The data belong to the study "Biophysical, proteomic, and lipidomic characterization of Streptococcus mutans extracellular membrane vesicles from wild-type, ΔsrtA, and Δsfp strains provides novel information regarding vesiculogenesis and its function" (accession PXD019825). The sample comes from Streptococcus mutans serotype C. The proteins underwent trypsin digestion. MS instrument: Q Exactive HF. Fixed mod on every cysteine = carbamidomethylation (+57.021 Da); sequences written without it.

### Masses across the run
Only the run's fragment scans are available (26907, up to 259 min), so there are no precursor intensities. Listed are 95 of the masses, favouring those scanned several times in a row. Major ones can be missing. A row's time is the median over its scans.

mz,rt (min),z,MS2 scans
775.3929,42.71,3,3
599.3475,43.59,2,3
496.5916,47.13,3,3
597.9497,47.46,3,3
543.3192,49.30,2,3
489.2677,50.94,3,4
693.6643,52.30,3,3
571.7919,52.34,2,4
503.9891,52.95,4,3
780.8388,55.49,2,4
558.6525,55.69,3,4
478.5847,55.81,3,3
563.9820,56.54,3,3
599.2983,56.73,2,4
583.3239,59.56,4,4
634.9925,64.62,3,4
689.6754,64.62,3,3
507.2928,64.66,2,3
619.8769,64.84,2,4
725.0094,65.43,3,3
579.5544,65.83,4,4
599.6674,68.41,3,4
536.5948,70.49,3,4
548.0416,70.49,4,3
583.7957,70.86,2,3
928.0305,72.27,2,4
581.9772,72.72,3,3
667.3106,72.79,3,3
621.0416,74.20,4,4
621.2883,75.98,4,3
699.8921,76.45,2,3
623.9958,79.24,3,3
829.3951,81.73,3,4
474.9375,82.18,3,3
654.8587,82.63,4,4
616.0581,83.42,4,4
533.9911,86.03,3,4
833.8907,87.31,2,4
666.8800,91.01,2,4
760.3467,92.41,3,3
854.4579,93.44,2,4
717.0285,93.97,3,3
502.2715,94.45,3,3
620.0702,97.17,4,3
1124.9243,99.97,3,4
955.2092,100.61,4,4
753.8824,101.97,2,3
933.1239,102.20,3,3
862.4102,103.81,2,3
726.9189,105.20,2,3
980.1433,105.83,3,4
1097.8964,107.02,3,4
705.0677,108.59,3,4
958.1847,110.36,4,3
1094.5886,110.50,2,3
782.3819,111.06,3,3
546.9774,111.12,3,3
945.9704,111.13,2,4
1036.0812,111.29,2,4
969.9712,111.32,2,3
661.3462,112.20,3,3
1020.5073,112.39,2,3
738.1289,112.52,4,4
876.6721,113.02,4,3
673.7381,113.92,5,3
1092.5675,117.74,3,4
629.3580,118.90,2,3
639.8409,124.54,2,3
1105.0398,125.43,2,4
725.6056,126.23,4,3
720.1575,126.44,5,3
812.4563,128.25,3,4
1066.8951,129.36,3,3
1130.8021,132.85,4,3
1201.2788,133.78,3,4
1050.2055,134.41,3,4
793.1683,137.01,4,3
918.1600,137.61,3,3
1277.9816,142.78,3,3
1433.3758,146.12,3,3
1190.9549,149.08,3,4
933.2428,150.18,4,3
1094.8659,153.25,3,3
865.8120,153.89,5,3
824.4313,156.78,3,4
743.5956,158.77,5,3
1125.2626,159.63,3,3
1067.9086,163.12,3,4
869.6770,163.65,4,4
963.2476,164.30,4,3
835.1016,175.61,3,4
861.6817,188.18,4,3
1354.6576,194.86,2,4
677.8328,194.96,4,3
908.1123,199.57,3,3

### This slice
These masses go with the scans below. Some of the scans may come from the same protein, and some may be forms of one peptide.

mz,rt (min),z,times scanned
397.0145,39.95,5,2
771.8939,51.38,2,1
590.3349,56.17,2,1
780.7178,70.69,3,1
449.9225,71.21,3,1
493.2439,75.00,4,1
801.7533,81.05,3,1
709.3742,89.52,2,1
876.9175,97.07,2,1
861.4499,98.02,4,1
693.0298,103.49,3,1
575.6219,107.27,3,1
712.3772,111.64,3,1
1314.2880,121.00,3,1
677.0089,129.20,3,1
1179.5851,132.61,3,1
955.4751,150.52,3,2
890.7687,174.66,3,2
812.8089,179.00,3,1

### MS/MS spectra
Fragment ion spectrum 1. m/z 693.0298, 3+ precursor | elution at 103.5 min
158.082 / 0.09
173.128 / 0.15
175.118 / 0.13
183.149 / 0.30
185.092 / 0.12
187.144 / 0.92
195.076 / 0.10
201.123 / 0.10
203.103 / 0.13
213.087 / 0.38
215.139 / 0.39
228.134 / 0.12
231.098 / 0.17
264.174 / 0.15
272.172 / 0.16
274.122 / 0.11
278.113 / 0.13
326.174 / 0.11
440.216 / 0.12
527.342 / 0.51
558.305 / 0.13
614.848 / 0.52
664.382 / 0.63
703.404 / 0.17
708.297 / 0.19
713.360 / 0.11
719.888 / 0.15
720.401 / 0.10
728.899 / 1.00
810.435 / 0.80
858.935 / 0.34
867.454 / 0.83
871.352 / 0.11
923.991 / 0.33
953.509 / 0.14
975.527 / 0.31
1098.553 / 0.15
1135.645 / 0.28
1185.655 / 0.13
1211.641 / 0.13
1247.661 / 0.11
Proposed sequence: ETINYEVLCLISDRVPR
Estimated probability: 99%
From: Alanine racemase (alr, Q8DSF4)
Assignments: {"y12++": 728.899, "int TI-CO": 187.144, "y14++": 867.454, "y13++": 810.435, "y11++": 664.382, "y10++": 614.848, "y4": 527.342, "int TI": 215.139, "b2-H2O": 213.087, "y14-NH3++": 858.935, "y15++": 923.991, "b2": 231.098, "y2": 272.172, "y12-H2O++": 719.888, "y4++": 264.174, "int IS-CO": 173.128, "a2": 203.103, "y1": 175.118, "int NY": 278.113, "y10-NH3": 1211.641, "y9++": 558.305, "b4-H2O": 440.216, "int IN": 228.134, "b3-H2O": 326.174, "int LC": 274.122, "int IS": 201.123, "y12-NH3++": 720.401}

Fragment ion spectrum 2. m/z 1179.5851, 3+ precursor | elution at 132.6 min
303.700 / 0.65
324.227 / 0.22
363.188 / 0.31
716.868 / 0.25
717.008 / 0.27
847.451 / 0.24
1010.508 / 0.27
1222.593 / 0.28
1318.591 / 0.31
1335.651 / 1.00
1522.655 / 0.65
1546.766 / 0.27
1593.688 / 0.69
Proposed sequence: LPWLAEHYPDLPIIANVAGFSNEEYAYVSEK selected as M+1
Estimated probability: 85%
From: Dihydroorotate dehydrogenase (pyrD, A0AAX1K3T9)
Assignments: {"b11": 1335.651, "y14": 1593.688, "y13": 1522.655, "y3": 363.188, "y11": 1318.591, "b10": 1222.593, "b8": 1010.508, "b12++": 716.868, "b7": 847.451, "int LPI": 324.227}

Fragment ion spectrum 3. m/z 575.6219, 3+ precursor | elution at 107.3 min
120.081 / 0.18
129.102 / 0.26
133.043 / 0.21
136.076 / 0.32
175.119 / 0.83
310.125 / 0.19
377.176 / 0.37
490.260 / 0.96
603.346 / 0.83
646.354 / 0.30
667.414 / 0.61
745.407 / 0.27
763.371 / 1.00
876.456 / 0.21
Proposed sequence: ETINYEVLCLISDR
Estimated probability: 90%
From: Alanine racemase (alr, Q8DSF4)
Assignments: {"y6": 763.371, "y4": 490.260, "y1": 175.119, "y5": 603.346, "y3": 377.176, "Imm-Y": 136.076, "y7": 876.456, "Imm-C(cam)": 133.043}

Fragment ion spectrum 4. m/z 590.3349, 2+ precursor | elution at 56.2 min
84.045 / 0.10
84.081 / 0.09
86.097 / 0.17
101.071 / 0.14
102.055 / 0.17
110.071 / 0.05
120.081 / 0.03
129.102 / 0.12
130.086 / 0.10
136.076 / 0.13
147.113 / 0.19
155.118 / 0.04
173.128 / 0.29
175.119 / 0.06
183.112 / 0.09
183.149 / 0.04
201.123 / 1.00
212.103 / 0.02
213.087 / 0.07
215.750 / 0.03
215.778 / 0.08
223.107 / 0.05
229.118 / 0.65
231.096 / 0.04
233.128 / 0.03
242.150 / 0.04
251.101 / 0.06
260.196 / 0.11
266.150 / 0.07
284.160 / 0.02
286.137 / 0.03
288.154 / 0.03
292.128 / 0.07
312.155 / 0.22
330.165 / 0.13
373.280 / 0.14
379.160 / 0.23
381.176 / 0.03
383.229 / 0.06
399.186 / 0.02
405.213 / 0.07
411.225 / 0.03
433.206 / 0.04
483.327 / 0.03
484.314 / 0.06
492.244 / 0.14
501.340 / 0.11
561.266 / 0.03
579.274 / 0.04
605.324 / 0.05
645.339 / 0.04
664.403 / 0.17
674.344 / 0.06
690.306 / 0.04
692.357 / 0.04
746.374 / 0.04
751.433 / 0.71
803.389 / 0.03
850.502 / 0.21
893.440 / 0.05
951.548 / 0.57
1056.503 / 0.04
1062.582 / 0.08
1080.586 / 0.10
Proposed sequence: VETVSYQLLK
Estimated probability: 99%
From: YehR family protein (IGS65_001450, A0AAX1K351)
Assignments: {"a2": 201.123, "y6": 751.433, "b2": 229.118, "y8": 951.548, "int SYQ": 379.160, "b3-H2O": 312.155, "y7": 850.502, "y1": 147.113, "Imm-E": 102.055, "y5": 664.403, "Imm-L/I": 86.097, "int SYQL": 492.244, "Imm-Q": 101.071, "y3": 373.280, "b3": 330.165, "Imm-Y": 136.076, "y1-H2O": 129.102, "y4": 501.340, "y2": 260.196, "Imm-E-H2O": 84.045, "y1-NH3": 130.086, "y9": 1080.586, "Imm-K-NH3": 84.081, "y9-H2O": 1062.582, "int YQ": 292.128, "int ET-H2O": 213.087, "int YQL": 405.213, "int SY": 251.101, "y4-NH3": 484.314, "int SY-CO": 223.107, "int QL": 242.150, "int ET": 231.096, "y4-H2O": 483.327, "int TVS": 288.154, "b4-H2O": 411.225}

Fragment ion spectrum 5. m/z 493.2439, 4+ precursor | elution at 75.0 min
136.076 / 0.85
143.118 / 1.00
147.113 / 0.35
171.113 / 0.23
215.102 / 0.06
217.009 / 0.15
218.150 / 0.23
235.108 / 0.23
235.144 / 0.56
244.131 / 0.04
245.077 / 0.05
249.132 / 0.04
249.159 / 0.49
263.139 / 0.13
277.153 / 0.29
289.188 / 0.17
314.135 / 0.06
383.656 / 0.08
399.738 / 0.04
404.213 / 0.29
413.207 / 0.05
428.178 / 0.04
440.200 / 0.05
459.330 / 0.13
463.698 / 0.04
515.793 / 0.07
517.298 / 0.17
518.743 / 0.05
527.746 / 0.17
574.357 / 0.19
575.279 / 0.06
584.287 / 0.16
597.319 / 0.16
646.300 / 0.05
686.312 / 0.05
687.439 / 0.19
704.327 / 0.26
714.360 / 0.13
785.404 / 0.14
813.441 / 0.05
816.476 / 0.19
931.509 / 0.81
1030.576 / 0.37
Proposed sequence: unknown

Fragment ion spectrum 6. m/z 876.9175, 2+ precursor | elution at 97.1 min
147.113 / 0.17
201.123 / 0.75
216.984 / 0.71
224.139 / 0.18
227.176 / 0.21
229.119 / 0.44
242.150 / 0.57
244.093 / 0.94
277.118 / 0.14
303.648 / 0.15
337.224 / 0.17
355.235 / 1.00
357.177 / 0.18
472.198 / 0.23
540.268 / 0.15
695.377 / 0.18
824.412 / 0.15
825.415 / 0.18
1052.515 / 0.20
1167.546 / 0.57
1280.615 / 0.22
Proposed sequence: DLNELDDIESLNYAK selected as M+1
Estimated probability: 98%
From: Glucan 1,6-alpha-glucosidase (dexB, Q99040)
Assignments: {"a2": 201.123, "y10": 1167.546, "b2": 229.119, "b4": 472.198, "y11": 1280.615, "y9": 1052.515, "y7 isotope": 825.415, "int LNE": 357.177, "y6": 695.377, "y1": 147.113, "y7": 824.412}

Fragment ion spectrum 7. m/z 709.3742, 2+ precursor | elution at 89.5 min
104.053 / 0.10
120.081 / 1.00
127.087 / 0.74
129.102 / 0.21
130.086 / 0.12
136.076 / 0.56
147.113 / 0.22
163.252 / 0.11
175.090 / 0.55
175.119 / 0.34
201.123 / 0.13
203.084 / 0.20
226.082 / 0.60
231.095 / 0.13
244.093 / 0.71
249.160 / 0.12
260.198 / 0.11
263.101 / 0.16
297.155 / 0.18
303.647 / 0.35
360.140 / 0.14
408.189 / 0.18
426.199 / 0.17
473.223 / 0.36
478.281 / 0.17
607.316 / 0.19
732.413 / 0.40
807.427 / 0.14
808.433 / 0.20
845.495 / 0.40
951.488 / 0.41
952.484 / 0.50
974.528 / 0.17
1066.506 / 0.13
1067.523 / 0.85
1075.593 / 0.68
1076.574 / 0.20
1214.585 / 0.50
Proposed sequence: ENVTEITEEILK
Estimated probability: 99%
From: Glutamate 5-kinase (proB, Q8DVN0)
Assignments: {"b2": 244.093, "y9": 1075.593, "b2-H2O": 226.082, "y6": 732.413, "y7": 845.495, "int EITE": 473.223, "y1": 147.113, "y1-H2O": 129.102, "y8": 974.528, "b4-H2O": 426.199, "int TEE": 360.140, "y1-NH3": 130.086, "y2": 260.198}

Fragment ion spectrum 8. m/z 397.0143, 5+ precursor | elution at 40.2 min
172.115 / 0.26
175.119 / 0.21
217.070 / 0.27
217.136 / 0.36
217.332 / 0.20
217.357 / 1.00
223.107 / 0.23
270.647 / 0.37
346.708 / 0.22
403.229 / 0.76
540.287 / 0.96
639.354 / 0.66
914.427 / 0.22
Proposed sequence: MIASYHRPTTALVHLDR
Estimated probability: 90%
From: Alanine racemase (alr, Q8DSF4)
Assignments: {"y4": 540.287, "y3": 403.229, "y5": 639.354, "y4++": 270.647, "a2": 217.136, "y1": 175.119}

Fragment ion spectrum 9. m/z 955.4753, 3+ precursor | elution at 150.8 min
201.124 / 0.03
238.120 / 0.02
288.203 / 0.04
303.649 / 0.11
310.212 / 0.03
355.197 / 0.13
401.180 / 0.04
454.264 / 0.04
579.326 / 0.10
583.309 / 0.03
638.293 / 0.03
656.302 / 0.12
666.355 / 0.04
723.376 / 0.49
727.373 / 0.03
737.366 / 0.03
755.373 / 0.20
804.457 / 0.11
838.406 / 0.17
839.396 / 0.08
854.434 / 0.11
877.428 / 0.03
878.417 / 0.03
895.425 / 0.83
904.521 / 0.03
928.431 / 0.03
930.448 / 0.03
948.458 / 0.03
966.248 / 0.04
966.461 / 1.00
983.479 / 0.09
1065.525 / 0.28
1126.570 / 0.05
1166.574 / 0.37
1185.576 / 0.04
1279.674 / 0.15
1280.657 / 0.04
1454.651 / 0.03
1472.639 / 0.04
Proposed sequence: none found

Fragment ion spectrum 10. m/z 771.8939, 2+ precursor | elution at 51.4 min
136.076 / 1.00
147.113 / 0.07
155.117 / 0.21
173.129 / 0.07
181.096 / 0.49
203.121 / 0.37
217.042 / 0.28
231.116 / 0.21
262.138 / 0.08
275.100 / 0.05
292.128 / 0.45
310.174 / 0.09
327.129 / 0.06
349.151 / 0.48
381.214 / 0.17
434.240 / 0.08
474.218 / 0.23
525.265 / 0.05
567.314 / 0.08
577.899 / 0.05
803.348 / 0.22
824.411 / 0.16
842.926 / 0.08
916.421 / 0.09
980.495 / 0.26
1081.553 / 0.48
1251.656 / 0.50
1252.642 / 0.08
Proposed sequence: YQGITGVQESVAYK
Estimated probability: 99%
From: YehR family protein (IGS65_001450, A0AAX1K351)
Assignments: {"Imm-Y": 136.076, "y12": 1251.656, "b3": 349.151, "y10": 1081.553, "b2": 292.128, "y9": 980.495, "y3": 381.214, "y7": 824.411, "y2": 310.174, "y5": 567.314, "y1": 147.113, "b2-NH3": 275.100}

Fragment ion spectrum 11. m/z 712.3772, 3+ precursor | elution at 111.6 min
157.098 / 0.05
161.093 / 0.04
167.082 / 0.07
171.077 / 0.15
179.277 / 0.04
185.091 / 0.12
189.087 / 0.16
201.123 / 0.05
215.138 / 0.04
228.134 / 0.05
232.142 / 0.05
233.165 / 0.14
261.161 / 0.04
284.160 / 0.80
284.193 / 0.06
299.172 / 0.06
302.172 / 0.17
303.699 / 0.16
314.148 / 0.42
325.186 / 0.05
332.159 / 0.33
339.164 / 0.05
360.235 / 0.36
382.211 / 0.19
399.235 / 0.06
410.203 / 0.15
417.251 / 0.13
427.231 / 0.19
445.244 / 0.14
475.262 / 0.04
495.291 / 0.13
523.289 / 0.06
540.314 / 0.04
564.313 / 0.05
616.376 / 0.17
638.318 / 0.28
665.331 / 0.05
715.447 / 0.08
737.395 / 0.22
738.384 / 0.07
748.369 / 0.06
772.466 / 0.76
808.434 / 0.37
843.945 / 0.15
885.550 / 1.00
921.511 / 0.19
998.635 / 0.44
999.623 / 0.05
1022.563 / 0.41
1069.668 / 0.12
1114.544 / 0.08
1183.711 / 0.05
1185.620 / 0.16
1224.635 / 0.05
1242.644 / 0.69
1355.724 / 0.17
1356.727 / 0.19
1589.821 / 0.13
Proposed sequence: STIFPSFIGYTIAVYDGRK
Estimated probability: 99%
From: Small ribosomal subunit protein uS19 (rpsS, A0AAX1K100)
Assignments: {"b3-H2O": 284.160, "y11": 1242.644, "int FPS-H2O": 314.148, "y9": 1022.563, "y7": 808.434, "y3": 360.235, "int FPS": 332.159, "y5": 638.318, "y6": 737.395, "y8": 921.511, "y12 isotope": 1356.727, "y12": 1355.724, "b3": 302.172, "y10": 1185.620, "b2": 189.087, "b2-H2O": 171.077, "y15++": 843.945, "int IFPS": 445.244, "int IF-CO": 233.165, "y14": 1589.821, "int PS": 185.091, "int PS-H2O": 167.082, "int PS-CO": 157.098, "int PSFIGY": 665.331, "y11-H2O": 1224.635, "a2": 161.093, "int IF": 261.161, "int TI": 215.138, "y4": 475.262}
Looks chimeric with: LGANAILGVSIAVAR [z=2] - b5 427.231, b6 540.314, y6 616.376, y7 715.447, y8 772.466, y9 885.550, y10 998.635, y11 1069.668, y12 1183.711

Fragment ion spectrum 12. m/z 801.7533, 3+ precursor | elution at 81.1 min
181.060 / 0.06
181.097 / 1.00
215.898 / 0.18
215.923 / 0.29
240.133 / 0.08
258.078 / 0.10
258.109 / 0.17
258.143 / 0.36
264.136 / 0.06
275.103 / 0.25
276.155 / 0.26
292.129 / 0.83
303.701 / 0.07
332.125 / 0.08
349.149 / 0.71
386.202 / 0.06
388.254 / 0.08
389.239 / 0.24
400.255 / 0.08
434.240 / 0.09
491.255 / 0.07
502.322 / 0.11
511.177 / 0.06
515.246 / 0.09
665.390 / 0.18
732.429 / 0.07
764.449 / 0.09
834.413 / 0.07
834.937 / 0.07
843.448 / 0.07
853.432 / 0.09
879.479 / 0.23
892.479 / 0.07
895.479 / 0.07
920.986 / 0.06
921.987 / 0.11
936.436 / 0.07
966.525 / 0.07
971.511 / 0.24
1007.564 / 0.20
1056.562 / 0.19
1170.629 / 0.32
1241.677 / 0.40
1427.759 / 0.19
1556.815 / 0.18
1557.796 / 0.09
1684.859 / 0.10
Relative to scan 10, the neutral mass is about 860.46 Da heavier. The peaks in common include that scan's b2 and b3. Shifted by that mass: that scan's y1 to 1007.564 (y8 here), y2 to 1170.629 (y9 here), y3 to 1241.677 (y10 here), y5 to 1427.759 (y12 here), y7 to 1684.859 (y14 here).
Proposed sequence: YQGITGVQESVAYKDVYLIEK
Estimated probability: 99%
From: YehR family protein (IGS65_001450, A0AAX1K351)
Assignments: {"b2": 292.129, "b3": 349.149, "y10": 1241.677, "y2-H2O": 258.143, "y9": 1170.629, "y2": 276.155, "b2-NH3": 275.103, "y3": 389.239, "y17++": 971.511, "y7": 879.479, "y8": 1007.564, "y12": 1427.759, "y19++": 1056.562, "y13": 1556.815, "y5": 665.390, "int QE": 258.109, "y4": 502.322, "y14": 1684.859, "y6": 764.449, "b3-NH3": 332.125, "y14-NH3++": 834.413, "y15++": 892.479, "y16++": 920.986, "int TGVQ": 386.202, "a2": 264.136}

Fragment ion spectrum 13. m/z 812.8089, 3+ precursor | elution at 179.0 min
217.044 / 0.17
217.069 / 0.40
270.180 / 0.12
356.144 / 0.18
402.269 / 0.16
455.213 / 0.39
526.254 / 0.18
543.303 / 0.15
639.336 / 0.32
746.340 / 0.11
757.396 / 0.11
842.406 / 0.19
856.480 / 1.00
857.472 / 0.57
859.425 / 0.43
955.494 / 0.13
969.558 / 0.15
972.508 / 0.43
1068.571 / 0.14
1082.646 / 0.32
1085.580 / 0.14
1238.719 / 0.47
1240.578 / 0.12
Proposed sequence: QAGLNDFILILGVLLPEEVALAK
Estimated probability: 90%
From: Alanine racemase (alr, Q8DSF4)
Assignments: {"y8": 856.480, "y12": 1238.719, "b9": 972.508, "b8": 859.425, "int PEEV": 455.213, "y10": 1082.646, "b8-NH3": 842.406, "int PEE": 356.144, "y4": 402.269, "y9": 969.558, "b10-NH3": 1068.571, "b10": 1085.580, "b9-NH3": 955.494, "int LGV": 270.180, "b7": 746.340}

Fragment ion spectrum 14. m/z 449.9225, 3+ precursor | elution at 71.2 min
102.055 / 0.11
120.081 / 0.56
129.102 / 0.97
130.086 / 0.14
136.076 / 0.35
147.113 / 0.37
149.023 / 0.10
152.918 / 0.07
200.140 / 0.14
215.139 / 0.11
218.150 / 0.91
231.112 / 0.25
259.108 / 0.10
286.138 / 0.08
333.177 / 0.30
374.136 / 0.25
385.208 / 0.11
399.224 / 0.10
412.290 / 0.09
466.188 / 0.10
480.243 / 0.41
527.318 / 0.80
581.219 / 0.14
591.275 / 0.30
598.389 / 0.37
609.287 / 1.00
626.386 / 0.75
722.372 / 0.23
Proposed sequence: KLGLDVIEFDAK
Estimated probability: 99%
From: Aspartate carbamoyltransferase catalytic subunit (pyrB, Q8DUP5)
Assignments: {"y5": 609.287, "y1-H2O": 129.102, "y2": 218.150, "b5": 527.318, "b6": 626.386, "Imm-F": 120.081, "y4": 480.243, "a6": 598.389, "y1": 147.113, "y5-H2O": 591.275, "y3": 333.177, "y6": 722.372, "y1-NH3": 130.086, "y2-H2O": 200.140, "Imm-E": 102.055, "int GLDV": 385.208, "int LGLD": 399.224, "b4": 412.290, "int GLD": 286.138}

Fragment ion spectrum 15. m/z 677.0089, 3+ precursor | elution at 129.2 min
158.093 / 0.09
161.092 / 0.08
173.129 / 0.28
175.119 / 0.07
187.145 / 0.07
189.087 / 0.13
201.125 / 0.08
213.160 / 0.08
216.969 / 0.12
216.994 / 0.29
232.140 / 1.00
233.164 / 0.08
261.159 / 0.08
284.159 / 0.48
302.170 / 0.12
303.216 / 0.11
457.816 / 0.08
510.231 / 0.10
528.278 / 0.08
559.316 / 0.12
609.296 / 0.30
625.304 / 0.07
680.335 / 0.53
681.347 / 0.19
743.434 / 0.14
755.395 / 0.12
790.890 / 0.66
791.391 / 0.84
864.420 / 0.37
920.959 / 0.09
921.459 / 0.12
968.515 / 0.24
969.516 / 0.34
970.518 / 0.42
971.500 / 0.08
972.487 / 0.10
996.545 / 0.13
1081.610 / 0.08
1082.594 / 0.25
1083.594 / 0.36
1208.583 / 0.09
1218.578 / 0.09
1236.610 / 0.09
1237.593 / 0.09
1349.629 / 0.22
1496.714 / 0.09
Proposed sequence: unidentified

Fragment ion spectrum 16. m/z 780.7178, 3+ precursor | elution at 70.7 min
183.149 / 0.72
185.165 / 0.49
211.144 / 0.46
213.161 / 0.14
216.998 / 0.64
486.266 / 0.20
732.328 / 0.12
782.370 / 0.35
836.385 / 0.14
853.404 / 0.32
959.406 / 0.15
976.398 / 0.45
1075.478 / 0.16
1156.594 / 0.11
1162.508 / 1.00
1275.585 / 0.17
Proposed sequence: IVPIVNENDAISVDEMDHTTK
Estimated probability: 90%
From: Glutamate 5-kinase (proB, Q8DVN0)
Assignments: {"y10": 1162.508, "int PI-CO": 183.149, "a2": 185.165, "int PI": 211.144, "y8": 976.398, "y4": 486.266, "y11": 1275.585, "y9": 1075.478, "b2": 213.161, "y6": 732.328}

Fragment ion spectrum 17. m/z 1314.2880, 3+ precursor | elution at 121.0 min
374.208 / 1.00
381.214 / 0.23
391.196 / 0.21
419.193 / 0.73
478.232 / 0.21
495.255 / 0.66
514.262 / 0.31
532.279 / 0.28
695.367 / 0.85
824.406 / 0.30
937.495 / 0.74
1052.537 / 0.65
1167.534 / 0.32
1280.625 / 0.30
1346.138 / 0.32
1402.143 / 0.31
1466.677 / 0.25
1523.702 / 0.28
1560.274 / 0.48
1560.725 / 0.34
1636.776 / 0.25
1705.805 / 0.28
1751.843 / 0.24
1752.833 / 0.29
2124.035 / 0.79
Proposed sequence: GTPYIYQGEEIGMTNYPFKDLNELDDIESLNYAK
Estimated probability: 90%
From: Glucan 1,6-alpha-glucosidase (dexB, Q99040)
Assignments: {"y6": 695.367, "y18": 2124.035, "y8": 937.495, "b4": 419.193, "y4": 495.255, "y9": 1052.537, "y10": 1167.534, "b5-H2O": 514.262, "y24++": 1402.143, "y11": 1280.625, "y7": 824.406, "y30-H2O++": 1752.833, "y13": 1523.702, "b5": 532.279, "y25++": 1466.677, "y14": 1636.776, "y15": 1751.843, "y3": 381.214, "y4-NH3": 478.232, "a4": 391.196}

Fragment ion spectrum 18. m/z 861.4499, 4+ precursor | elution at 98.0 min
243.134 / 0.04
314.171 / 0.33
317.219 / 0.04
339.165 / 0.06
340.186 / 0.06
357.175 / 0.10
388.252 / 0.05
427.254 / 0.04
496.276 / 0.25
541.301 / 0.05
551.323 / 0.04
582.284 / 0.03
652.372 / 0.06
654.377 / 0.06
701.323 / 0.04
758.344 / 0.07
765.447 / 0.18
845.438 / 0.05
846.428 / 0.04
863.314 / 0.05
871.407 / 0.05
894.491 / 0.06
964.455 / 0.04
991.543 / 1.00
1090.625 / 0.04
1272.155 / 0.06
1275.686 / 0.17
Proposed sequence: AIELNISCPNVDHGNHGLLIGQVPELTYAAVK
Estimated probability: 90%
From: Dihydroorotate dehydrogenase (pyrD, A0AAX1K3T9)
Assignments: {"y9": 991.543, "b3": 314.171, "y9++": 496.276, "y7": 765.447, "y12": 1275.686, "int ELN": 357.175, "int ELN-H2O": 339.165, "y6": 652.372, "b6": 654.377, "int PEL": 340.186, "y8": 894.491, "b5": 541.301, "y4": 388.252, "y10": 1090.625, "int IE": 243.134, "y3": 317.219, "y5": 551.323, "b4": 427.254}

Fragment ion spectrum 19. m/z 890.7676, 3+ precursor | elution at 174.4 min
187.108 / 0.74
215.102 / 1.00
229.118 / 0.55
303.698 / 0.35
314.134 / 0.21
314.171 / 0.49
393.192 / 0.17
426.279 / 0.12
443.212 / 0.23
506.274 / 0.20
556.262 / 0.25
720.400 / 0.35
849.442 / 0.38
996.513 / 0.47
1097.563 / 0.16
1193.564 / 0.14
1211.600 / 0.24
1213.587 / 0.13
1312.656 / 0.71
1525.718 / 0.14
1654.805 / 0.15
Proposed sequence: DVVEFPESLENVTNTFETLLSMR
Estimated probability: 99%
From: Glutamate 5-kinase (proB, Q8DVN0)
Assignments: {"b2": 215.102, "a2": 187.108, "y11": 1312.656, "int VE": 229.118, "b3": 314.171, "y8": 996.513, "y7": 849.442, "y6": 720.400, "int PESLE": 556.262, "y10": 1211.600, "b4": 443.212, "int PES": 314.134, "y4": 506.274, "y3": 393.192, "y9": 1097.563, "y14": 1654.805}

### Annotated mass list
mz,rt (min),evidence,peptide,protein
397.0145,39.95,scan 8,MIASYHRPTTALVHLDR,alr
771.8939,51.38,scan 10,YQGITGVQESVAYK,YehR family protein (A0AAX1K351)
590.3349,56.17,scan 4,VETVSYQLLK,YehR family protein (A0AAX1K351)
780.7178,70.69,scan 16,IVPIVNENDAISVDEMDHTTK,proB
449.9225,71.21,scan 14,KLGLDVIEFDAK,pyrB
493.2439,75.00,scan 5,unknown,-
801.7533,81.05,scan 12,YQGITGVQESVAYKDVYLIEK,YehR family protein (A0AAX1K351)
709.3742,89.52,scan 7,ENVTEITEEILK,proB
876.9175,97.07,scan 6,DLNELDDIESLNYAK selected as M+1,dexB
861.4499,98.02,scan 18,AIELNISCPNVDHGNHGLLIGQVPELTYAAVK,pyrD
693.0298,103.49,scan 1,ETINYEVLCLISDRVPR,alr
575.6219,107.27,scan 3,ETINYEVLCLISDR,alr
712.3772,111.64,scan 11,STIFPSFIGYTIAVYDGRK,rpsS
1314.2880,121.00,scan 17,GTPYIYQGEEIGMTNYPFKDLNELDDIESLNYAK,dexB
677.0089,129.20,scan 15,unknown,-
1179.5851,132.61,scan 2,LPWLAEHYPDLPIIANVAGFSNEEYAYVSEK selected as M+1,pyrD
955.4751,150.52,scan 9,unknown,-
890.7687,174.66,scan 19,DVVEFPESLENVTNTFETLLSMR,proB
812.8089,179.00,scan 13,QAGLNDFILILGVLLPEEVALAK,alr

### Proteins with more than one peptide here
- Scans 1, 3, 8 and 13: 4 peptides of Alanine racemase (alr, Q8DSF4). These scans cover residues 1-17, 75-97 and 348-364 of its 371 residues.
- Scans 2 and 18: 2 peptides of Dihydroorotate dehydrogenase (pyrD, A0AAX1K3T9). These scans cover residues 87-117 and 126-157 of its 309 residues.
- Scans 4, 10 and 12: 3 peptides of YehR family protein (IGS65_001450, A0AAX1K351). These scans cover residues 34-43 and 95-115 of its 176 residues.
- Scans 6 and 17: 2 peptides of Glucan 1,6-alpha-glucosidase (dexB, Q99040). These scans cover residues 344-377 of its 536 residues.
- Scans 7, 16 and 19: 3 peptides of Glutamate 5-kinase (proB, Q8DVN0). These scans cover residues 113-156 and 200-211 of its 269 residues.